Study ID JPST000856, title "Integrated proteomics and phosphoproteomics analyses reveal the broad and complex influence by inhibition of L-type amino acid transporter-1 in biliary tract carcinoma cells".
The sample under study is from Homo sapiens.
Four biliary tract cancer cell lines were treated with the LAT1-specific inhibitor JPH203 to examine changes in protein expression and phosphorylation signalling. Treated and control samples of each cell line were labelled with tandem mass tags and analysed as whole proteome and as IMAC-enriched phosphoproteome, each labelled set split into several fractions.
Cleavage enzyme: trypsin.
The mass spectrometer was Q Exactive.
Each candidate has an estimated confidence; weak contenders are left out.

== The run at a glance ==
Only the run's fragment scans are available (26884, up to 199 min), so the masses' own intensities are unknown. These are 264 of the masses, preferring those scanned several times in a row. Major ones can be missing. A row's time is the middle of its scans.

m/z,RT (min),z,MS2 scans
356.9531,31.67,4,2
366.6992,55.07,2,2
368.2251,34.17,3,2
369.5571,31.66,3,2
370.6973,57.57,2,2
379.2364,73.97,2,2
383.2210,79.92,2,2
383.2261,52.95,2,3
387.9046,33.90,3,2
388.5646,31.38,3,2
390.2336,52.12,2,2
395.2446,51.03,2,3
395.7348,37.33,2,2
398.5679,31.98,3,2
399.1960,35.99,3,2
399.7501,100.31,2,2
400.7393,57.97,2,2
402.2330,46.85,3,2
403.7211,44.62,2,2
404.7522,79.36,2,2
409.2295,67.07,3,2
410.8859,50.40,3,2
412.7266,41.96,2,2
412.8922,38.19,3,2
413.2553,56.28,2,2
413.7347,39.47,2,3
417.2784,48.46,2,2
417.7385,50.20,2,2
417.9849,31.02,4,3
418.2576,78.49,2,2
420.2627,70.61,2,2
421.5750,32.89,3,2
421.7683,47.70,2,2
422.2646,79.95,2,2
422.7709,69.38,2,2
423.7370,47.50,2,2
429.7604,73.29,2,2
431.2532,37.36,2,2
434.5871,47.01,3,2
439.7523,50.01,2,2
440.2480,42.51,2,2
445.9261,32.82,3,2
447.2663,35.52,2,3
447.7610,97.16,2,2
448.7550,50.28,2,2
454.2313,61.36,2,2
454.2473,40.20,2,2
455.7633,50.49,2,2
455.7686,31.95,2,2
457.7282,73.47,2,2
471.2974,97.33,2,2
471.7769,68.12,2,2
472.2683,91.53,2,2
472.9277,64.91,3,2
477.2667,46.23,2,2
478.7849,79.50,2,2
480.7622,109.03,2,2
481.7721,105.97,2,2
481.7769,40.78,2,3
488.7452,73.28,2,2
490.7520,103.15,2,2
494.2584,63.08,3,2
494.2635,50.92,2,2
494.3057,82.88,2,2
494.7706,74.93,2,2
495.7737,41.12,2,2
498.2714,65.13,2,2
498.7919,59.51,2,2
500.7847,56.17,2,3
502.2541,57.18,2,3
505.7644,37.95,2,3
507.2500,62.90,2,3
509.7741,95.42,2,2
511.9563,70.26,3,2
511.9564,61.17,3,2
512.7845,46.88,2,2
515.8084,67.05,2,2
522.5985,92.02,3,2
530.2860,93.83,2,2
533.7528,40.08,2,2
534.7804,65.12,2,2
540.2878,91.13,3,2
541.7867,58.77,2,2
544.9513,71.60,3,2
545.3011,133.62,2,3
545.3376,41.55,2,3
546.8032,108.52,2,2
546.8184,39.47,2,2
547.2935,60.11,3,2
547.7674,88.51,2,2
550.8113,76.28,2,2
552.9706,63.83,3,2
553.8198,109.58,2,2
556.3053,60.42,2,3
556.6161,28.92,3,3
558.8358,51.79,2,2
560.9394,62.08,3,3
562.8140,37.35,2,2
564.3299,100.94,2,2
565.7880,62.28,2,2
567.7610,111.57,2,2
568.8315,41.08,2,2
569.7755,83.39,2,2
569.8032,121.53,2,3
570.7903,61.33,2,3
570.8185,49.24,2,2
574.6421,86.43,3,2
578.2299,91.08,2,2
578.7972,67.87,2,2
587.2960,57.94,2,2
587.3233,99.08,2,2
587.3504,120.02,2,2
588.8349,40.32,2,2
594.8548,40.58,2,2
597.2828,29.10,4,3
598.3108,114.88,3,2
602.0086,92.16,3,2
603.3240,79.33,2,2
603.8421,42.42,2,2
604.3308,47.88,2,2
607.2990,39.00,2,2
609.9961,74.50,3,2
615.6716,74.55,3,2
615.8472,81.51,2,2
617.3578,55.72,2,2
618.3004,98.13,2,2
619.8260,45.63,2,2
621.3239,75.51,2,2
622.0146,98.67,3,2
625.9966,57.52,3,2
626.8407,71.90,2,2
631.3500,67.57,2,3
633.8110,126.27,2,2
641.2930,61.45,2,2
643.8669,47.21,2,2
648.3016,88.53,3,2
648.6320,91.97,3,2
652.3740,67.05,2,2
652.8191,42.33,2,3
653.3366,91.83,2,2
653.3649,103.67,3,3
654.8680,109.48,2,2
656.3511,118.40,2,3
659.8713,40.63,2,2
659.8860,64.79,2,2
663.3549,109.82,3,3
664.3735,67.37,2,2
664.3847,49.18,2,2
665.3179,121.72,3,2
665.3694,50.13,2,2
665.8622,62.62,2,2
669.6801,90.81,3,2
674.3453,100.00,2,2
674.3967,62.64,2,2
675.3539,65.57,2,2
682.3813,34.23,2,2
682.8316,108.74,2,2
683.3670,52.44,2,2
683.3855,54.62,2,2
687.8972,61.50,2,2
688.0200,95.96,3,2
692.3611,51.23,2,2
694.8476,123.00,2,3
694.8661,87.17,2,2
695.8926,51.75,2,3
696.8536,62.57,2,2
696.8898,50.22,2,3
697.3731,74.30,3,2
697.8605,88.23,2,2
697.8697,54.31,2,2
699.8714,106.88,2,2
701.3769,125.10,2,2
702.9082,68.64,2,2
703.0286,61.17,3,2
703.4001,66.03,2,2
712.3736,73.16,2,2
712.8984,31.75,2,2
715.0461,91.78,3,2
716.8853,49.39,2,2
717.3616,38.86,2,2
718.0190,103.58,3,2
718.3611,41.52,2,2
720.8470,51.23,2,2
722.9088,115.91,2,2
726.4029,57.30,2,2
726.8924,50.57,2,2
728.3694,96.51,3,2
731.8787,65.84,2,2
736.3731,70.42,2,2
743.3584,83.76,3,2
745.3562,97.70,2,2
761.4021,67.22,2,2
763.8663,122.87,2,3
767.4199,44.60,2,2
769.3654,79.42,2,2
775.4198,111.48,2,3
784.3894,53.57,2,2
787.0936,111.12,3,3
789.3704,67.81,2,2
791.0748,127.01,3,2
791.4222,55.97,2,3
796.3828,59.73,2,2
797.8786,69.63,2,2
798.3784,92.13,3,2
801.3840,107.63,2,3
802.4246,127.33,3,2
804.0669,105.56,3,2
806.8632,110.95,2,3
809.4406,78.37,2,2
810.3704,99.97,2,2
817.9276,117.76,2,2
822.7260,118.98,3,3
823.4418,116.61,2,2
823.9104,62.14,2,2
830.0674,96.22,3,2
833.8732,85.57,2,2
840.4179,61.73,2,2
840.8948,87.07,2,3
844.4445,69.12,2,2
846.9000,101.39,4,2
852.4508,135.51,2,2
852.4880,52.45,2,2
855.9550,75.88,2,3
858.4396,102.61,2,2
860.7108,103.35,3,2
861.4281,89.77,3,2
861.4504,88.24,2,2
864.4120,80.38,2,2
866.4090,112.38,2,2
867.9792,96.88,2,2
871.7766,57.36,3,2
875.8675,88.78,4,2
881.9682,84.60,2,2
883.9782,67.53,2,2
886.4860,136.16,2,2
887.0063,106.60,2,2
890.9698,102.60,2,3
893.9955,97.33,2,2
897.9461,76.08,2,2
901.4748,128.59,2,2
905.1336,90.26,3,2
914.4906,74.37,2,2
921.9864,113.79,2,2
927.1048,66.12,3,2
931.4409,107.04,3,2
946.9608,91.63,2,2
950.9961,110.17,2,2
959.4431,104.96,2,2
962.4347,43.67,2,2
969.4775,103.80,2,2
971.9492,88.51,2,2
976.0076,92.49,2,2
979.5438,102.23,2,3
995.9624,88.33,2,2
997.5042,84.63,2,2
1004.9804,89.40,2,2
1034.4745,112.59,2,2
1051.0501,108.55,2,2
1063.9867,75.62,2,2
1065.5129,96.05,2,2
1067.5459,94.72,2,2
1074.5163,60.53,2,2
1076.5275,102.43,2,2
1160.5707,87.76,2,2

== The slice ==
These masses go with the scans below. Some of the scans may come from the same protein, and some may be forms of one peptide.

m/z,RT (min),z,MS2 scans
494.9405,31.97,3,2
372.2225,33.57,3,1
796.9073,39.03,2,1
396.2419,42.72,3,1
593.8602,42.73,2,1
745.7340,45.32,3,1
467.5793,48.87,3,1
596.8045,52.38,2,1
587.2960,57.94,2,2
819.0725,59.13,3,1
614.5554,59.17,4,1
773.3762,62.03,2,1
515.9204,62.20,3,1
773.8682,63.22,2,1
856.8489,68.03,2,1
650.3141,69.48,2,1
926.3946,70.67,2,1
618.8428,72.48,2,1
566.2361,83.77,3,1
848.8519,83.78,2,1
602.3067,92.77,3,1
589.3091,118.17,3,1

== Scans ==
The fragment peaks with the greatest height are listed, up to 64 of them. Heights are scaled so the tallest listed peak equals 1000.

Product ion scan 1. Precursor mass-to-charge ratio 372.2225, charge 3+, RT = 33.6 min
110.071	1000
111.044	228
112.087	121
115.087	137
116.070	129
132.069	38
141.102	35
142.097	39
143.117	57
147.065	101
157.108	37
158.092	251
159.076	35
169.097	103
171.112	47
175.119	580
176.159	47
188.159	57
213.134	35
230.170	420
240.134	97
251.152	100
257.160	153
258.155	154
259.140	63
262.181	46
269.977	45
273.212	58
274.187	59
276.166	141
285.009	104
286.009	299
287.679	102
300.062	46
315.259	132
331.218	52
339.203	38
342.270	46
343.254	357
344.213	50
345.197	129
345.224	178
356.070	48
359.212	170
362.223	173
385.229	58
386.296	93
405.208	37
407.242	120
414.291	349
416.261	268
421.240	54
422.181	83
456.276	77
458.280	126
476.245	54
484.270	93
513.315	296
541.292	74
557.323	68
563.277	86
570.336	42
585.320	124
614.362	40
Peptide: [TMT6plex]-N[Deamidated]RTPAAVR, probability 0.99
Source protein: Acidic leucine-rich nuclear phosphoprotein 32 family member B (ANP32B, Q92688)
Ions assigned: 112.087 is R-NH3 immonium, 157.108 is y1-H2O, 158.092 is y1-NH3, 175.119 is y1, 230.170 is tag ion, 240.134 is int PAA, 251.152 is b2(2+), 257.160 is y5(2+), 274.187 is y2, 339.203 is int PAAV, 345.197 is b1, 345.224 is y3, 416.261 is y4, 421.240 is b6(2+), 484.270 is b2-NH3, 513.315 is y5, 585.320 is b3-NH3, 614.362 is y6

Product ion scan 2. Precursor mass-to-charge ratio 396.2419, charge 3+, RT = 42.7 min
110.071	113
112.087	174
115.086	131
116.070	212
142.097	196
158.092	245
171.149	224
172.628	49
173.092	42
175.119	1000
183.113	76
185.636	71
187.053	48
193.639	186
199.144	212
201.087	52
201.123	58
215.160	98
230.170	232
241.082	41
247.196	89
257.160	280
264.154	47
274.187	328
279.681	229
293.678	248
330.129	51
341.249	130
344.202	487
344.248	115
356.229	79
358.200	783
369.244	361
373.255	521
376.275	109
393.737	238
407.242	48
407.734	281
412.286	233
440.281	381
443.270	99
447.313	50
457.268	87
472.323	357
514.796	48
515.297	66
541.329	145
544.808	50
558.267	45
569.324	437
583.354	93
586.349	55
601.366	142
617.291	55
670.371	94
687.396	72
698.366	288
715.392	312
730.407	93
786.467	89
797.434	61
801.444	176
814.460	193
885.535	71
Peptide: [TMT6plex]-RAEEVVVR, probability 0.99
Source protein: Integrin beta-4 (ITGB4, P16144)
Ions assigned: 112.087 is R-NH3 immonium, 158.092 is y1-NH3, 171.149 is int VV-CO, 173.092 is int AE-CO, 175.119 is y1, 193.639 is b1(2+), 199.144 is int VV, 201.087 is int AE, 230.170 is tag ion, 257.160 is y2-NH3, 274.187 is y2, 293.678 is b3(2+), 330.129 is int AEE, 356.229 is y3-NH3, 358.200 is b4(2+), 373.255 is y3, 407.734 is b5(2+), 440.281 is b2-NH3, 457.268 is b6(2+), 472.323 is y4, 569.324 is b3-NH3, 583.354 is y5-H2O, 586.349 is b3, 601.366 is y5, 687.396 is a4, 698.366 is b4-NH3, 715.392 is b4, 730.407 is y6, 786.467 is a5, 797.434 is b5-NH3, 801.444 is y7, 814.460 is b5

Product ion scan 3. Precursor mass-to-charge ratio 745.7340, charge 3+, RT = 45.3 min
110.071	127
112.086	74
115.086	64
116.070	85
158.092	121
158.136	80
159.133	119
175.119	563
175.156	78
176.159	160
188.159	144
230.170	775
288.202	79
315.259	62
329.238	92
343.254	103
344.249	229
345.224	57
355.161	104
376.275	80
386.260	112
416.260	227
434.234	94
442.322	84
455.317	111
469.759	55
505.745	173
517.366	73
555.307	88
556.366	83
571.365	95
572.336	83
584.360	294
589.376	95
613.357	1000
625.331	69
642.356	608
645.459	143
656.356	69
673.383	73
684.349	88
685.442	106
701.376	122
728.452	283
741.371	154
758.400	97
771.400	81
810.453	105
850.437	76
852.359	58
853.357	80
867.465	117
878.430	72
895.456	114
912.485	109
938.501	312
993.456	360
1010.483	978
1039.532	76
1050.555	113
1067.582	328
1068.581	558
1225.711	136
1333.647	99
Peptide: [TMT6plex]-RGEEGHDPK[TMT6plex]EPEQLR, probability 0.99
Source protein: Heterogeneous nuclear ribonucleoprotein A3 (HNRNPA3, P51991)
Ions assigned: 110.071 is H immonium, 112.086 is R-NH3 immonium, 158.092 is y1-NH3, 175.119 is y1, 230.170 is tag ion, 288.202 is y2, 355.161 is int PEQ, 416.260 is y3, 455.317 is int PK[TMT6plex], 505.745 is b7(2+), 555.307 is b3-NH3, 572.336 is b3, 584.360 is int PK[TMT6plex]E, 613.357 is y8(2+), 625.331 is y5-NH3, 642.356 is y5, 673.383 is a4, 684.349 is b4-NH3, 701.376 is b4, 741.371 is b5-NH3, 758.400 is b5, 771.400 is y6, 810.453 is int PK[TMT6plex]EPE, 867.465 is a6, 878.430 is b6-NH3, 895.456 is b6, 993.456 is b7-NH3, 1010.483 is b7, 1225.711 is y8

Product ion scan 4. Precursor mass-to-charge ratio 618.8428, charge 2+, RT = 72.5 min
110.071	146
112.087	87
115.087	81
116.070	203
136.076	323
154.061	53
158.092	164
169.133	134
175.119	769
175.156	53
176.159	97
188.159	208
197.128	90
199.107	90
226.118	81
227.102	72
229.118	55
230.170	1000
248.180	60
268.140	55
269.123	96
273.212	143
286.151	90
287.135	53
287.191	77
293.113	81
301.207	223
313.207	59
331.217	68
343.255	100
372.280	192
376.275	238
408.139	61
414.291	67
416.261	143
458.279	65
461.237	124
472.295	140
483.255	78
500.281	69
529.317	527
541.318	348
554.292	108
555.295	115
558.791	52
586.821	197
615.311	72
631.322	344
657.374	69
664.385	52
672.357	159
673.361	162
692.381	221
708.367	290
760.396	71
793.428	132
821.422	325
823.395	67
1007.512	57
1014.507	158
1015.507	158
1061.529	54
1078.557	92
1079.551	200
Peptide: [TMT6plex]-AIDYEIQR, probability 0.99
Source protein: Glutamyl-tRNA(Gln) amidotransferase subunit B, mitochondrial (GATB, O75879)
Ions assigned: 112.087 is R-NH3 immonium, 136.076 is Y immonium, 158.092 is y1-NH3, 175.119 is y1, 230.170 is tag ion, 273.212 is a1, 286.151 is y2-NH3, 301.207 is b1, 408.139 is int DYE, 414.291 is b2, 416.261 is y3, 529.317 is b3, 664.385 is a4, 692.381 is b4, 708.367 is y5, 793.428 is a5, 821.422 is b5, 823.395 is y6

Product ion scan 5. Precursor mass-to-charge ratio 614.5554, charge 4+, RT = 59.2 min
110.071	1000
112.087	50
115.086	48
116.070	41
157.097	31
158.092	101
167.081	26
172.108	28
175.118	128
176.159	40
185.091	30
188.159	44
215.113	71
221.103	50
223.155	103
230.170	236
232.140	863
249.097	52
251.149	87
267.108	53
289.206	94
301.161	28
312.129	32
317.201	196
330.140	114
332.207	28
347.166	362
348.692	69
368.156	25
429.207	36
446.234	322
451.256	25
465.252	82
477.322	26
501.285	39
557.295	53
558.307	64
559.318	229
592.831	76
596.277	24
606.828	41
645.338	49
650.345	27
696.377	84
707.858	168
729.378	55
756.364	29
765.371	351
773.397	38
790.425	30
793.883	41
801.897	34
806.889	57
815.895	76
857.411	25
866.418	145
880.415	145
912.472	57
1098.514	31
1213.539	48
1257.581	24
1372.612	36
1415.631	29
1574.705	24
Peptide: [TMT6plex]-SPSGSQRPSVSDDTEHLVN[Deamidated]GR, probability 0.99
Source protein: a variant or close relative of Integrin beta-4 (ITGB4, P16144)
Ions assigned: 110.071 is H immonium, 112.087 is R-NH3 immonium, 157.097 is int PS-CO, 158.092 is y1-NH3, 167.081 is int PS-H2O, 175.118 is y1, 185.091 is int PS, 215.113 is y2-NH3, 223.155 is int HL-CO, 230.170 is tag ion, 232.140 is y2, 249.097 is int EH-H2O, 251.149 is int HL, 267.108 is int EH, 289.206 is a1, 317.201 is b1, 330.140 is y3-NH3, 347.166 is y3, 348.692 is y6(2+), 368.156 is int TEH, 429.207 is y4-NH3, 446.234 is y4, 465.252 is b7(2+), 501.285 is b3, 557.295 is b9(2+), 558.307 is b4, 559.318 is y5, 606.828 is b10(2+), 645.338 is b5, 650.345 is b11(2+), 696.377 is y6, 707.858 is b12(2+), 756.364 is b6-NH3, 765.371 is b13(2+), 773.397 is b6, 806.889 is b14-H2O(2+), 815.895 is b14(2+), 880.415 is b15(2+), 912.472 is b7-NH3

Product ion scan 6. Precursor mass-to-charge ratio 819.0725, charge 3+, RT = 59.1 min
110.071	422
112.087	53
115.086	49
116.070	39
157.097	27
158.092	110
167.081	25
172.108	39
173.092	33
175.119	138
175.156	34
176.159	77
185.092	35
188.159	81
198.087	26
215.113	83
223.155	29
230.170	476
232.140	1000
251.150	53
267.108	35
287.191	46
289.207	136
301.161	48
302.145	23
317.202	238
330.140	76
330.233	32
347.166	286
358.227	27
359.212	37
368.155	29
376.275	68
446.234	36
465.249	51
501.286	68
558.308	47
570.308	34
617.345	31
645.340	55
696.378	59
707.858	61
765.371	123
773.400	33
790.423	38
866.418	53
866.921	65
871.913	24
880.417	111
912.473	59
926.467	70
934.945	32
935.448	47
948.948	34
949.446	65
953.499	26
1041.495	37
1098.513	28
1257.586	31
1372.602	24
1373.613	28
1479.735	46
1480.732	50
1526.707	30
Same neutral mass as scan 5, in a different charge state and at about the same time. Recurring here: scan 5's b12(2+), b13(2+), b15(2+), y1, y2, y3, y4 and y6.
Peptide: [TMT6plex]-SPSGSQRPSVSDDTEHLVN[Deamidated]GR, probability 0.99
Source protein: a variant or close relative of Integrin beta-4 (ITGB4, P16144)
Ions assigned: 110.071 is H immonium, 112.087 is R-NH3 immonium, 157.097 is int PS-CO, 158.092 is y1-NH3, 167.081 is int PS-H2O, 175.119 is y1, 185.092 is int PS, 215.113 is y2-NH3, 223.155 is int HL-CO, 230.170 is tag ion, 232.140 is y2, 251.150 is int HL, 267.108 is int EH, 289.207 is a1, 317.202 is b1, 330.140 is y3-NH3, 347.166 is y3, 368.155 is int TEH, 446.234 is y4, 465.249 is b7(2+), 501.286 is b3, 558.308 is b4, 617.345 is a5, 645.340 is b5, 696.378 is y6, 707.858 is b12(2+), 765.371 is b13(2+), 773.400 is b6, 880.417 is b15(2+), 912.473 is b7-NH3, 926.467 is y8, 948.948 is b16(2+), 949.446 is y17(2+), 1041.495 is y9, 1526.707 is y14

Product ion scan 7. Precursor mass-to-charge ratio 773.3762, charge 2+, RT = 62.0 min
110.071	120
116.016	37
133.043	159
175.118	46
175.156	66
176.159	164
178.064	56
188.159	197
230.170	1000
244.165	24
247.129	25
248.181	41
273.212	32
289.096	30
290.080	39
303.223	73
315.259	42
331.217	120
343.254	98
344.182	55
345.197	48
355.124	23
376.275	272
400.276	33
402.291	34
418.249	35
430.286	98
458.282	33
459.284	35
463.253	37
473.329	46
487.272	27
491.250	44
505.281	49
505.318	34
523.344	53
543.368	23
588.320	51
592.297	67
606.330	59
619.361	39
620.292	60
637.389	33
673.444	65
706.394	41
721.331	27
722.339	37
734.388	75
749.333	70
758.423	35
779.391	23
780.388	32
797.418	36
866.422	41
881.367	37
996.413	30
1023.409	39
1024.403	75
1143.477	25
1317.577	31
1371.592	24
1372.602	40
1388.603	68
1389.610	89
Peptide: [TMT6plex]-TC[Carbamidomethyl]EEC[Carbamidomethyl]NFK[TMT6plex], probability 0.99
Source protein: Integrin beta-4 (ITGB4, P16144)
Ions assigned: 133.043 is C(cam) immonium, 230.170 is tag ion, 303.223 is a1, 331.217 is b1, 376.275 is y1, 463.253 is a2, 491.250 is b2, 523.344 is y2, 592.297 is a3, 620.292 is b3, 637.389 is y3, 749.333 is b4, 780.388 is y4-NH3, 797.418 is y4, 1023.409 is b6

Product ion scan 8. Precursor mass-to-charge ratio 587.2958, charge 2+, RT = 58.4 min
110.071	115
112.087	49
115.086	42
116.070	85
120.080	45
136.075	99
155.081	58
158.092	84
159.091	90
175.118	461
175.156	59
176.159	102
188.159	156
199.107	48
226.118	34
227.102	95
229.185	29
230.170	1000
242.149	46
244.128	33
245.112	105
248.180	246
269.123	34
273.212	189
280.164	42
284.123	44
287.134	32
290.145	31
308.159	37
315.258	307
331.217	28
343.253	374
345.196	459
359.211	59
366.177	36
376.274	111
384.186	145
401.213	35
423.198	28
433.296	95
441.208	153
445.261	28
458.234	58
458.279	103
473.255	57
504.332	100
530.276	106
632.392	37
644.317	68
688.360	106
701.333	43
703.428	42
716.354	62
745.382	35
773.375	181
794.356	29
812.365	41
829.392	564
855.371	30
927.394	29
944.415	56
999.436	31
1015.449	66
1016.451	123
Peptide: [TMT6plex]-N[Deamidated]GAGWGPER, probability 0.99
Source protein: Integrin beta-4 (ITGB4, P16144)
Ions assigned: 112.087 is R-NH3 immonium, 158.092 is y1-NH3, 159.091 is W immonium, 175.118 is y1, 230.170 is tag ion, 284.123 is int GPE, 287.134 is y2-NH3, 345.196 is b1, 384.186 is y3-NH3, 401.213 is y3, 441.208 is y4-NH3, 445.261 is a3, 458.234 is y4, 473.255 is b3, 530.276 is b4, 644.317 is y5, 688.360 is a5, 701.333 is y6, 716.354 is b5, 745.382 is a6, 773.375 is b6, 812.365 is y8-NH3, 829.392 is y8

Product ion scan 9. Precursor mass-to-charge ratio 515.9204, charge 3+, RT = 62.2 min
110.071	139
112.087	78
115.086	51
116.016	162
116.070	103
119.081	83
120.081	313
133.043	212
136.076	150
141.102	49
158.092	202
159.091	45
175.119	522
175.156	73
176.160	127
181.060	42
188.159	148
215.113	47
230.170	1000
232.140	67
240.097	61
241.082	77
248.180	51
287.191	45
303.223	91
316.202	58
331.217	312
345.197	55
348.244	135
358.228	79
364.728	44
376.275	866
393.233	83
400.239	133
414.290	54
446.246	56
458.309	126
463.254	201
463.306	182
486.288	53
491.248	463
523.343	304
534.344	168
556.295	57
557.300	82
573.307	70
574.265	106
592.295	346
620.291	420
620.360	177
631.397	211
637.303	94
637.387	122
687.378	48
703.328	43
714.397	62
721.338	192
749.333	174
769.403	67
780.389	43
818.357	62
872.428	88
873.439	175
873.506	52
Same neutral mass as scan 7, in a different charge state and at about the same time. Shared peaks include scan 7's b1, b2, b3, b4, y1, y2 and y3.
Peptide: [TMT6plex]-TC[Carbamidomethyl]EEC[Carbamidomethyl]NFK[TMT6plex], probability 0.99
Source protein: Integrin beta-4 (ITGB4, P16144)
Ions assigned: 120.081 is F immonium, 133.043 is C(cam) immonium, 230.170 is tag ion, 303.223 is a1, 331.217 is b1, 376.275 is y1, 463.254 is a2, 491.248 is b2, 523.343 is y2, 592.295 is a3, 620.291 is b3, 620.360 is y3-NH3, 637.387 is y3, 721.338 is a4, 749.333 is b4, 780.389 is y4-NH3

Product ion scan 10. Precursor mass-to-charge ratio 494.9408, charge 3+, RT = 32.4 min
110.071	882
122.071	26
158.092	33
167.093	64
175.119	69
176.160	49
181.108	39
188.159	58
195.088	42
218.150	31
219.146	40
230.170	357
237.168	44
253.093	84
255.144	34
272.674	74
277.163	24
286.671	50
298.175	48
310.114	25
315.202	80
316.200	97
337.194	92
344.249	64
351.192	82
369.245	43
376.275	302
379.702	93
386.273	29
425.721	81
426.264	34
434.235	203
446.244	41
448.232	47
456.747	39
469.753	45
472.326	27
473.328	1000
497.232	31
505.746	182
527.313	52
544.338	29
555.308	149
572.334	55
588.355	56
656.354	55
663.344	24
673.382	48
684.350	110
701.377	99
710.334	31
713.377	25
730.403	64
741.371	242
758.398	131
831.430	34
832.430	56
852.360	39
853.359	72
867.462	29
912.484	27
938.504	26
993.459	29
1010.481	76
Against scan 3, this peptide measures about 752.38 Da lighter. The peaks in common include scan 3's b3, b4, b5, b7 and b7(2+). Moved by the same mass, divided by the ion's charge: that scan's y8 to 473.328 (y2 here), y8(2+) to 237.168 (y2(2+) here).
Peptide: [TMT6plex]-RGEEGHDPK[TMT6plex], probability 0.99
Source protein: Heterogeneous nuclear ribonucleoprotein A3 (HNRNPA3, P51991)
Ions assigned: 110.071 is H immonium, 167.093 is int GH-CO, 195.088 is int GH, 230.170 is tag ion, 237.168 is y2(2+), 253.093 is int HD, 286.671 is b3(2+), 310.114 is int GHD, 351.192 is b4(2+), 376.275 is y1, 379.702 is b5(2+), 386.273 is b1, 426.264 is b2-NH3, 448.232 is b6(2+), 473.328 is y2, 497.232 is b7-NH3(2+), 505.746 is b7(2+), 544.338 is a3, 555.308 is b3-NH3, 572.334 is b3, 588.355 is y3, 673.382 is a4, 684.350 is b4-NH3, 701.377 is b4, 730.403 is a5, 741.371 is b5-NH3, 758.398 is b5, 993.459 is b7-NH3, 1010.481 is b7

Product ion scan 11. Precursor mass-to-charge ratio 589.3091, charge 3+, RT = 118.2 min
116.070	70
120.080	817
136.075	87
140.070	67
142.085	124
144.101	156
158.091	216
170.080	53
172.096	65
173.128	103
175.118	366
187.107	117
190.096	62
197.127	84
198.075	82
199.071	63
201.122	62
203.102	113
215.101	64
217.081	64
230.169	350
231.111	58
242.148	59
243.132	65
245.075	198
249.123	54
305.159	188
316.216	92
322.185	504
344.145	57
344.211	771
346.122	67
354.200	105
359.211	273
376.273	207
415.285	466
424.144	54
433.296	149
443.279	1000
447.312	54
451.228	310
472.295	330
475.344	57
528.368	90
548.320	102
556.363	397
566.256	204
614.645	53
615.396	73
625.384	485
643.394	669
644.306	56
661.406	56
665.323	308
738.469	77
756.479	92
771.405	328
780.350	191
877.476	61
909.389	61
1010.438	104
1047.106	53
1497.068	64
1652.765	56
Peptide: [TMT6plex]-NVISLTEDVDEFR, probability 0.99
Source protein: Integrin beta-4 (ITGB4, P16144)
Ions assigned: 120.080 is F immonium, 158.091 is y1-NH3, 173.128 is int IS-CO, 175.118 is y1, 187.107 is int DV-CO, 201.122 is int IS, 215.101 is int DV, 217.081 is int ED-CO, 230.169 is tag ion, 245.075 is int ED, 305.159 is y2-NH3, 316.216 is a1, 322.185 is y2, 344.145 is int EDV, 344.211 is b1, 346.122 is int TED, 415.285 is a2, 443.279 is b2, 451.228 is y3, 528.368 is a3, 556.363 is b3, 566.256 is y4, 615.396 is a4, 625.384 is b4-H2O, 643.394 is b4, 665.323 is y5, 738.469 is b5-H2O, 756.479 is b5, 780.350 is y6, 909.389 is y7, 1010.438 is y8

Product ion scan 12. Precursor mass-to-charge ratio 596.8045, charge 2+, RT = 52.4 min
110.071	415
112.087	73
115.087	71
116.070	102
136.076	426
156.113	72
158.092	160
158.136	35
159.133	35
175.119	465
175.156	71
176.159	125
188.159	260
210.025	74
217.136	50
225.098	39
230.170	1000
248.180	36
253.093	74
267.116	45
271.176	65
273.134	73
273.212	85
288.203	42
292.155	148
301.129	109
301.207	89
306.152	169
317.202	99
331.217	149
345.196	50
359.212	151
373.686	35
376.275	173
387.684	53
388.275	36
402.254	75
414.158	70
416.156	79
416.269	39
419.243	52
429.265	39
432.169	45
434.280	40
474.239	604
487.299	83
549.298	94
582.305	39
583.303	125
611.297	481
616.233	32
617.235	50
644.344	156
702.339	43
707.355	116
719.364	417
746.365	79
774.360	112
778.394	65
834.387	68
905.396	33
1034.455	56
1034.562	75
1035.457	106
Peptide: [TMT6plex]-EDHYMLR, probability 0.99
Source protein: Integrin beta-4 (ITGB4, P16144)
Ions assigned: 110.071 is H immonium, 112.087 is R-NH3 immonium, 136.076 is Y immonium, 158.092 is y1-NH3, 175.119 is y1, 225.098 is int DH-CO, 230.170 is tag ion, 253.093 is int DH, 271.176 is y2-NH3, 273.134 is int HY-CO, 288.203 is y2, 301.129 is int HY, 331.217 is a1, 359.212 is b1, 387.684 is b4(2+), 416.156 is int DHY, 419.243 is y3, 432.169 is int HYM, 474.239 is b2, 582.305 is y4, 583.303 is a3, 611.297 is b3, 702.339 is y5-NH3, 719.364 is y5, 746.365 is a4, 774.360 is b4, 834.387 is y6, 905.396 is b5

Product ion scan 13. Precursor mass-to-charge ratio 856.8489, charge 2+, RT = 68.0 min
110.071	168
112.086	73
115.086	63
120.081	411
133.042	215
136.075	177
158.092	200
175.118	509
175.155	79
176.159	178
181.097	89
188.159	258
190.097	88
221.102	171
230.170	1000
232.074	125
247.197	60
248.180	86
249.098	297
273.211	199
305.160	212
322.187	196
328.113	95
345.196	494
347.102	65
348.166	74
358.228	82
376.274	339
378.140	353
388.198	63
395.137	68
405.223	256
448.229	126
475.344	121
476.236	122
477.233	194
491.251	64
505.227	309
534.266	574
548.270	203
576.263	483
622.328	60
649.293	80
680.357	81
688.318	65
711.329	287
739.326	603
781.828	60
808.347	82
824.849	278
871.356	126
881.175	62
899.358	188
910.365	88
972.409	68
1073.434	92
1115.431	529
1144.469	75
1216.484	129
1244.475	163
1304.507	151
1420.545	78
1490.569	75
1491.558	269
Peptide: [TMT6plex]-DC[Carbamidomethyl]AYC[Carbamidomethyl]TDEM[Oxidation]FR, probability 0.99
Source protein: Integrin beta-4 (ITGB4, P16144)
Ions assigned: 112.086 is R-NH3 immonium, 120.081 is F immonium, 133.042 is C(cam) immonium, 136.075 is Y immonium, 158.092 is y1-NH3, 175.118 is y1, 230.170 is tag ion, 305.160 is y2-NH3, 322.187 is y2, 345.196 is b1, 395.137 is int C[Carbamidomethyl]AY, 405.223 is y3-CH4SO, 477.233 is a2, 505.227 is b2, 534.266 is y4-CH4SO, 548.270 is a3, 576.263 is b3, 649.293 is y5-CH4SO, 711.329 is a4, 739.326 is b4, 824.849 is prec-CH4SO(2+), 871.356 is a5, 899.358 is b5, 910.365 is y7-CH4SO, 1073.434 is y8-CH4SO, 1115.431 is b7, 1144.469 is y9-CH4SO, 1216.484 is a8, 1244.475 is b8, 1304.507 is y10-CH4SO

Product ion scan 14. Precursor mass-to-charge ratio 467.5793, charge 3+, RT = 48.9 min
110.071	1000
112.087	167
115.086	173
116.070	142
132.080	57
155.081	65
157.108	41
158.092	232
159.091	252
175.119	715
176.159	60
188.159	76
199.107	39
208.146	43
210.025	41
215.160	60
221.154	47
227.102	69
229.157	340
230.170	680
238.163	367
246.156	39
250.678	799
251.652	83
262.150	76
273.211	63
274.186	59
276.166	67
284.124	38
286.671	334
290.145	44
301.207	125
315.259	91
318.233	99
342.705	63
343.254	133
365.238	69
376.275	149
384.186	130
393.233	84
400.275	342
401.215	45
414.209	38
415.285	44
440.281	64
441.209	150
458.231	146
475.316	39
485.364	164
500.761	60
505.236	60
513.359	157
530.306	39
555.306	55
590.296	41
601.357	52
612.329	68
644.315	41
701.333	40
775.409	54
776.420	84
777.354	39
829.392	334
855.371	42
Relative to scan 8, the neutral mass is about 227.14 Da heavier. Recurring here: that scan's y1, y3, y4, y5, y6 and y8.
Peptide: [TMT6plex]-ARN[Deamidated]GAGWGPER, probability 0.99
Source protein: Integrin beta-4 (ITGB4, P16144)
Ions assigned: 112.087 is R-NH3 immonium, 157.108 is y1-H2O, 158.092 is y1-NH3, 159.091 is W immonium, 175.119 is y1, 229.157 is b2(2+), 230.170 is tag ion, 273.211 is a1, 284.124 is int GPE, 286.671 is b3(2+), 301.207 is b1, 384.186 is y3-NH3, 401.215 is y3, 440.281 is b2-NH3, 441.209 is y4-NH3, 458.231 is y4, 500.761 is b8(2+), 555.306 is b3-NH3, 612.329 is b4-NH3, 644.315 is y5, 701.333 is y6, 829.392 is y8

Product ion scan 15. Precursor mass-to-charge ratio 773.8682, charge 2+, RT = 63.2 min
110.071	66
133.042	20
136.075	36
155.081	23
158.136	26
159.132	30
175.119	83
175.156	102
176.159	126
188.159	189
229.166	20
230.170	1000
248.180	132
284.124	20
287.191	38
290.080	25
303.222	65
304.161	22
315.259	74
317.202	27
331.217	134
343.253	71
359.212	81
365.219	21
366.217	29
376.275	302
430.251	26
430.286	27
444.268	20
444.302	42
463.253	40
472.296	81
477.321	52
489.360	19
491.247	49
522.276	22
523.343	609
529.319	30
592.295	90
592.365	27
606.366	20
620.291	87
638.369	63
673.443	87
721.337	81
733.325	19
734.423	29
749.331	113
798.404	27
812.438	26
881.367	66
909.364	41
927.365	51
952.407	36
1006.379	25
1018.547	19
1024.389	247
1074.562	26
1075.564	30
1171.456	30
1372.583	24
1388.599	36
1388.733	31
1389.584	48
Relative to scan 9, the neutral mass is about 0.98 Da heavier. The peaks in common include that scan's b1, b2, b3, b4, y1 and y2. Moved by the same mass: scan 9's y3 to 638.369.
Peptide: [TMT6plex]-TC[Carbamidomethyl]EEC[Carbamidomethyl]N[Deamidated]FK[TMT6plex], probability 0.99
Source protein: Integrin beta-4 (ITGB4, P16144)
Ions assigned: 133.042 is C(cam) immonium, 230.170 is tag ion, 303.222 is a1, 331.217 is b1, 376.275 is y1, 463.253 is a2, 491.247 is b2, 523.343 is y2, 592.295 is a3, 620.291 is b3, 638.369 is y3, 721.337 is a4, 749.331 is b4, 798.404 is y4, 881.367 is a5, 909.364 is b5, 1006.379 is b6-H2O, 1024.389 is b6, 1171.456 is b7

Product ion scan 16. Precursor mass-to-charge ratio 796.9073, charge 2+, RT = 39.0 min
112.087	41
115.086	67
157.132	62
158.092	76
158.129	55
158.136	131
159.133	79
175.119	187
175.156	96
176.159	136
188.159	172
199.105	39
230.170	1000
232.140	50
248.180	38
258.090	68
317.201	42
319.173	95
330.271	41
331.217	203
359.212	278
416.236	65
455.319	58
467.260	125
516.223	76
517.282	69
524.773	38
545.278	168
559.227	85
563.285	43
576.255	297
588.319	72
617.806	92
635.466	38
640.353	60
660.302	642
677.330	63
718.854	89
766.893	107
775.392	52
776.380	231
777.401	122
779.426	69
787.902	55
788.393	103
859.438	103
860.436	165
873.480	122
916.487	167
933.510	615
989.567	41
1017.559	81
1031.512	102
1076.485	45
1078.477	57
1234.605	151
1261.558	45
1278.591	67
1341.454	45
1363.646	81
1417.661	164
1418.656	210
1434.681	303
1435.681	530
Peptide: [TMT6plex]-EGEDK[TMT6plex]PC[Carbamidomethyl]SGR, probability 0.99
Source protein: Integrin beta-4 (ITGB4, P16144)
Ions assigned: 112.087 is R-NH3 immonium, 158.092 is y1-NH3, 175.119 is y1, 230.170 is tag ion, 232.140 is y2, 258.090 is int PC[Carbamidomethyl], 319.173 is y3, 331.217 is a1, 359.212 is b1, 416.236 is b2, 455.319 is int K[TMT6plex]P, 467.260 is y6(2+), 517.282 is a3, 524.773 is y7(2+), 545.278 is b3, 559.227 is y5-NH3, 576.255 is y5, 617.806 is y9(2+), 660.302 is b4, 787.902 is prec-H2O(2+), 788.393 is prec-NH3(2+), 916.487 is y6-NH3, 933.510 is y6, 989.567 is a5, 1017.559 is b5, 1031.512 is y7-NH3, 1234.605 is y9

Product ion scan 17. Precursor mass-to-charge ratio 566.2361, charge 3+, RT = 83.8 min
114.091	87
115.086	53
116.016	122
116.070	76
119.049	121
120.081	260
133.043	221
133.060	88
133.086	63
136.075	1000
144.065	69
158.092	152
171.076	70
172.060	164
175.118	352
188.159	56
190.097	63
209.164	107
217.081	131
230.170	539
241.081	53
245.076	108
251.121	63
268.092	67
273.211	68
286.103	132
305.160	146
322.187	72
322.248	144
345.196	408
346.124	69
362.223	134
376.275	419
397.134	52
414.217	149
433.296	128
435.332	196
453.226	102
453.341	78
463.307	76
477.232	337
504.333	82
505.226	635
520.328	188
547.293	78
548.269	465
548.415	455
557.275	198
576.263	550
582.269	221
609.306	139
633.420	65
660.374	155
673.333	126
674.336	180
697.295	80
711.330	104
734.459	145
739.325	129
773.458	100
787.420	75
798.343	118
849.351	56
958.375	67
Relative to scan 13, the neutral mass is about 16.00 Da lighter. Recurring here: that scan's b1, b2, b3, b4, y1 and y2.
Peptide: [TMT6plex]-DC[Carbamidomethyl]AYC[Carbamidomethyl]TDEMFR, probability 0.99
Source protein: Integrin beta-4 (ITGB4, P16144)
Ions assigned: 120.081 is F immonium, 133.043 is C(cam) immonium, 136.075 is Y immonium, 158.092 is y1-NH3, 175.118 is y1, 217.081 is int TD, 230.170 is tag ion, 245.076 is int DE, 305.160 is y2-NH3, 322.187 is y2, 345.196 is b1, 346.124 is int TDE, 453.226 is y3, 477.232 is a2, 505.226 is b2, 548.269 is a3, 576.263 is b3, 582.269 is y4, 697.295 is y5, 711.330 is a4, 739.325 is b4, 798.343 is y6, 958.375 is y7

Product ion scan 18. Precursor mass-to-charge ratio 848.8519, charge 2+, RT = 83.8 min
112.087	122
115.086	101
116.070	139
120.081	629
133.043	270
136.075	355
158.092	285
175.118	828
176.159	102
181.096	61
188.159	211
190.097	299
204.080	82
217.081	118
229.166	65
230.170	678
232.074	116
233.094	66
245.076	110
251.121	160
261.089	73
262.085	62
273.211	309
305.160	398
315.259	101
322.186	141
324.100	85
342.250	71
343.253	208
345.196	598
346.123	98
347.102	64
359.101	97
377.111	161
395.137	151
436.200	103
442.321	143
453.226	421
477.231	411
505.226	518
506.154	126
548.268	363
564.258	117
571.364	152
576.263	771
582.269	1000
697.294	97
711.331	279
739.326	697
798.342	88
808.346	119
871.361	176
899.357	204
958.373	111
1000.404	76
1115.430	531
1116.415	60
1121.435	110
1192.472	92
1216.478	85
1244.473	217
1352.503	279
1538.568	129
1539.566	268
The same neutral mass as scan 17, in a different charge state and at about the same time. Shared peaks include that scan's b4, y1, y2, y3, y4, y5, y6 and y7.
Peptide: [TMT6plex]-DC[Carbamidomethyl]AYC[Carbamidomethyl]TDEMFR, probability 0.99
Source protein: Integrin beta-4 (ITGB4, P16144)
Ions assigned: 112.087 is R-NH3 immonium, 120.081 is F immonium, 133.043 is C(cam) immonium, 136.075 is Y immonium, 158.092 is y1-NH3, 175.118 is y1, 204.080 is int C[Carbamidomethyl]A-CO, 217.081 is int TD, 230.170 is tag ion, 232.074 is int C[Carbamidomethyl]A, 233.094 is int EM-CO, 245.076 is int DE, 261.089 is int EM, 262.085 is int C[Carbamidomethyl]T, 305.160 is y2-NH3, 322.186 is y2, 324.100 is int YC[Carbamidomethyl], 345.196 is b1, 346.123 is int TDE, 359.101 is int C[Carbamidomethyl]TD-H2O, 377.111 is int C[Carbamidomethyl]TD, 395.137 is int C[Carbamidomethyl]AY, 436.200 is y3-NH3, 453.226 is y3, 477.231 is a2, 505.226 is b2, 506.154 is int C[Carbamidomethyl]TDE, 548.268 is a3, 564.258 is y4-H2O, 576.263 is b3, 582.269 is y4, 697.294 is y5, 711.331 is a4, 739.326 is b4, 798.342 is y6, 871.361 is a5, 899.357 is b5, 958.373 is y7, 1000.404 is b6, 1115.430 is b7, 1121.435 is y8, 1192.472 is y9, 1216.478 is a8, 1244.473 is b8, 1352.503 is y10

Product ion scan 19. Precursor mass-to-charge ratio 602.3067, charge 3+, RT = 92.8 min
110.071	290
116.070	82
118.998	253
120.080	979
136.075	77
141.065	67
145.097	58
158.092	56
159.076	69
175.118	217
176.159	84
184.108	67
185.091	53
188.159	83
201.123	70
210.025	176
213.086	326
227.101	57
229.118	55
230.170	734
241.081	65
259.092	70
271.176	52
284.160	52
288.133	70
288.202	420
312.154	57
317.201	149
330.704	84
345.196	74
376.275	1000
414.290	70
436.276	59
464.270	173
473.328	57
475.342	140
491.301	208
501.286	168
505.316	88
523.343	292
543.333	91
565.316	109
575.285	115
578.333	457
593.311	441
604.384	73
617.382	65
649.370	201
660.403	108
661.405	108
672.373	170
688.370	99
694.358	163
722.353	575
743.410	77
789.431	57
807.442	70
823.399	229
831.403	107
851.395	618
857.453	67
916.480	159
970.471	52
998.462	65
Peptide: [TMT6plex]-SFEEEFGTASDK[TMT6plex], probability 0.99
Source protein: Crooked neck-like protein 1 (CRNKL1, Q9BZJ0)
Ions assigned: 120.080 is F immonium, 141.065 is int GT-H2O, 159.076 is int GT, 230.170 is tag ion, 241.081 is int EE-H2O, 259.092 is int EE, 317.201 is b1, 376.275 is y1, 436.276 is a2, 464.270 is b2, 491.301 is y2, 565.316 is a3, 578.333 is y3, 593.311 is b3, 649.370 is y4, 694.358 is a4, 722.353 is b4, 789.431 is y6-H2O, 807.442 is y6, 823.399 is a5, 851.395 is b5, 970.471 is a6, 998.462 is b6
Further peaks fit a co-eluting peptide: [TMT6plex]-ALEEANTELEVK[TMT6plex] [z=3] - 414.290 is b2, 475.342 is y2, 543.333 is b3, 604.384 is y3, 672.373 is b4, 743.410 is b5, 857.453 is b6

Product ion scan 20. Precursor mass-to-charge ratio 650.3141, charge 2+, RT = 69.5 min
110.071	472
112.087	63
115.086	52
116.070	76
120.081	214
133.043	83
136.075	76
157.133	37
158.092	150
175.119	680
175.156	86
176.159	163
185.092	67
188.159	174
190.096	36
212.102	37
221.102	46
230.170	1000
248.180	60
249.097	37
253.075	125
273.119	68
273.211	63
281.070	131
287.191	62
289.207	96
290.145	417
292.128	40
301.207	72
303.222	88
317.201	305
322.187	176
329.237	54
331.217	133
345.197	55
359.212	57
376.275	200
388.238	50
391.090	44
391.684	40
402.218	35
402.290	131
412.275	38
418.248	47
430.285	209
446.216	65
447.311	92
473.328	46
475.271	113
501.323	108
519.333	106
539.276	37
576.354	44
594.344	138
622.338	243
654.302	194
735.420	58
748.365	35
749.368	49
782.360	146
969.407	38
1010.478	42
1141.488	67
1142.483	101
Peptide: [TMT6plex]-TSGFLC[Carbamidomethyl]N[Deamidated]DR, probability 0.99
Source protein: Integrin beta-4 (ITGB4, P16144)
Ions assigned: 112.087 is R-NH3 immonium, 120.081 is F immonium, 133.043 is C(cam) immonium, 158.092 is y1-NH3, 175.119 is y1, 230.170 is tag ion, 273.119 is y2-NH3, 290.145 is y2, 292.128 is int SGF, 303.222 is a1, 331.217 is b1, 391.090 is int C[Carbamidomethyl]N[Deamidated]D, 418.248 is b2, 475.271 is b3, 594.344 is a4, 622.338 is b4, 735.420 is b5, 969.407 is y8, 1010.478 is b7

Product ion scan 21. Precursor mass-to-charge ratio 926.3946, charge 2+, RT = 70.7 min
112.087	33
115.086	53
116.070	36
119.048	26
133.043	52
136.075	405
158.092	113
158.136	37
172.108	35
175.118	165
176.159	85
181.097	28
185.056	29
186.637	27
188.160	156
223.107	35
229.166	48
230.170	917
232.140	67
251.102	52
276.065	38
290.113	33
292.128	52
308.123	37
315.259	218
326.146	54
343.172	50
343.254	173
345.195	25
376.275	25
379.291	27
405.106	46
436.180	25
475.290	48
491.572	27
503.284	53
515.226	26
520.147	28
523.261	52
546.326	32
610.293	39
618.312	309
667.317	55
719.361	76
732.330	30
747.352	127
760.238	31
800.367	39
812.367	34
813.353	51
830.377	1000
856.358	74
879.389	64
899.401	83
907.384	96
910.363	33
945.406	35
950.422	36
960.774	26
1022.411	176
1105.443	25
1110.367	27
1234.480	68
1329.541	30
Peptide: [TMT6plex]-IC[Carbamidomethyl]DEC[Carbamidomethyl]N[Deamidated]YGSYQGR, probability 0.99
Source protein: PHD finger-like domain-containing protein 5A (PHF5A, Q7RTV0)
Ions assigned: 112.087 is R-NH3 immonium, 133.043 is C(cam) immonium, 136.075 is Y immonium, 158.092 is y1-NH3, 175.118 is y1, 223.107 is int SY-CO, 230.170 is tag ion, 232.140 is y2, 251.102 is int SY, 276.065 is int C[Carbamidomethyl]D, 290.113 is int YGS-H2O, 292.128 is int YQ, 308.123 is int YGS, 315.259 is a1, 343.172 is y3-NH3, 343.254 is b1, 405.106 is int C[Carbamidomethyl]DE, 436.180 is int GSYQ, 475.290 is a2, 503.284 is b2, 523.261 is y4, 610.293 is y5, 618.312 is b3, 667.317 is y6, 719.361 is a4, 747.352 is b4, 812.367 is y7-H2O, 813.353 is y7-NH3, 830.377 is y7, 879.389 is a5, 907.384 is b5, 945.406 is y8, 1022.411 is b6, 1105.443 is y9, 1234.480 is y10

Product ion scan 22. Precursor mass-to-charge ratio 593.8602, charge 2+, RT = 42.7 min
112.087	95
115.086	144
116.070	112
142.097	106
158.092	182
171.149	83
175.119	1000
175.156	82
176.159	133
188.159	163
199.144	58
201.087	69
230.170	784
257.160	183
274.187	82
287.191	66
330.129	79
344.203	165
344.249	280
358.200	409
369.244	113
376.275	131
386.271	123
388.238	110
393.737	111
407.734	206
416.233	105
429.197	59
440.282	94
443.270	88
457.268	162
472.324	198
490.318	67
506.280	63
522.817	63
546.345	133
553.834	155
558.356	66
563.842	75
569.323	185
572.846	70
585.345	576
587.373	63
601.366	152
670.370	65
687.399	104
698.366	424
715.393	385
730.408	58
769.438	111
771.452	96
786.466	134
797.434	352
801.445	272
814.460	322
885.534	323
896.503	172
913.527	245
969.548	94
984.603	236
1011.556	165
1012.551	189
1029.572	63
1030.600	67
Same neutral mass as scan 2, at another charge and at about the same time. Shared peaks include scan 2's b5(2+), b6(2+), y1, y2, y4, y5, y6 and y7.
Peptide: [TMT6plex]-RAEEVVVR, probability 0.99
Source protein: Integrin beta-4 (ITGB4, P16144)
Ions assigned: 112.087 is R-NH3 immonium, 158.092 is y1-NH3, 171.149 is int VV-CO, 175.119 is y1, 199.144 is int VV, 201.087 is int AE, 230.170 is tag ion, 257.160 is y2-NH3, 274.187 is y2, 330.129 is int AEE, 358.200 is b4(2+), 386.271 is b1, 407.734 is b5(2+), 429.197 is int AEEV, 440.282 is b2-NH3, 457.268 is b6(2+), 472.324 is y4, 558.356 is a3, 569.323 is b3-NH3, 585.345 is prec-NH3(2+), 601.366 is y5, 687.399 is a4, 698.366 is b4-NH3, 715.393 is b4, 730.408 is y6, 786.466 is a5, 797.434 is b5-NH3, 801.445 is y7, 814.460 is b5, 885.534 is a6, 896.503 is b6-NH3, 913.527 is b6

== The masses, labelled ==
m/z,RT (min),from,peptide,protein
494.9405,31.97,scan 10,[TMT6plex]-RGEEGHDPK[TMT6plex],HNRNPA3
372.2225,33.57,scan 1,[TMT6plex]-N[Deamidated]RTPAAVR,ANP32B
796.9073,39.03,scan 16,[TMT6plex]-EGEDK[TMT6plex]PC[Carbamidomethyl]SGR,ITGB4
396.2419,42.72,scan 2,[TMT6plex]-RAEEVVVR,ITGB4
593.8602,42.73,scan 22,[TMT6plex]-RAEEVVVR,ITGB4
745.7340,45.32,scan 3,[TMT6plex]-RGEEGHDPK[TMT6plex]EPEQLR,HNRNPA3
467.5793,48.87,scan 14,[TMT6plex]-ARN[Deamidated]GAGWGPER,ITGB4
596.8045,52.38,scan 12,[TMT6plex]-EDHYMLR,ITGB4
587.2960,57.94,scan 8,[TMT6plex]-N[Deamidated]GAGWGPER,ITGB4
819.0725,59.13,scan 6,[TMT6plex]-SPSGSQRPSVSDDTEHLVN[Deamidated]GR,a variant or close relative of ITGB4
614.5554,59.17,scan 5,[TMT6plex]-SPSGSQRPSVSDDTEHLVN[Deamidated]GR,a variant or close relative of ITGB4
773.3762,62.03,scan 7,[TMT6plex]-TC[Carbamidomethyl]EEC[Carbamidomethyl]NFK[TMT6plex],ITGB4
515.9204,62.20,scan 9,[TMT6plex]-TC[Carbamidomethyl]EEC[Carbamidomethyl]NFK[TMT6plex],ITGB4
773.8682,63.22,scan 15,[TMT6plex]-TC[Carbamidomethyl]EEC[Carbamidomethyl]N[Deamidated]FK[TMT6plex],ITGB4
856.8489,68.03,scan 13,[TMT6plex]-DC[Carbamidomethyl]AYC[Carbamidomethyl]TDEM[Oxidation]FR,ITGB4
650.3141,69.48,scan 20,[TMT6plex]-TSGFLC[Carbamidomethyl]N[Deamidated]DR,ITGB4
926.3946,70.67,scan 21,[TMT6plex]-IC[Carbamidomethyl]DEC[Carbamidomethyl]N[Deamidated]YGSYQGR,PHF5A
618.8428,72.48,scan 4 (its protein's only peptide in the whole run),[TMT6plex]-AIDYEIQR,GATB (rests on one peptide)
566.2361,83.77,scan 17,[TMT6plex]-DC[Carbamidomethyl]AYC[Carbamidomethyl]TDEMFR,ITGB4
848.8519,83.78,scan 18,[TMT6plex]-DC[Carbamidomethyl]AYC[Carbamidomethyl]TDEMFR,ITGB4
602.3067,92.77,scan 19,[TMT6plex]-SFEEEFGTASDK[TMT6plex],CRNKL1
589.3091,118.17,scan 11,[TMT6plex]-NVISLTEDVDEFR,ITGB4

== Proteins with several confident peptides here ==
- Scans 2, 5, 6, 7, 8, 9, 11, 12, 13, 14, 15, 16, 17, 18, 20 and 22: 10 peptides of Integrin beta-4 (ITGB4, P16144) or of its close relatives.
- Scans 3 and 10: 2 peptides of Heterogeneous nuclear ribonucleoprotein A3 (HNRNPA3, P51991). These scans cover residues 21-35 of its 378 residues.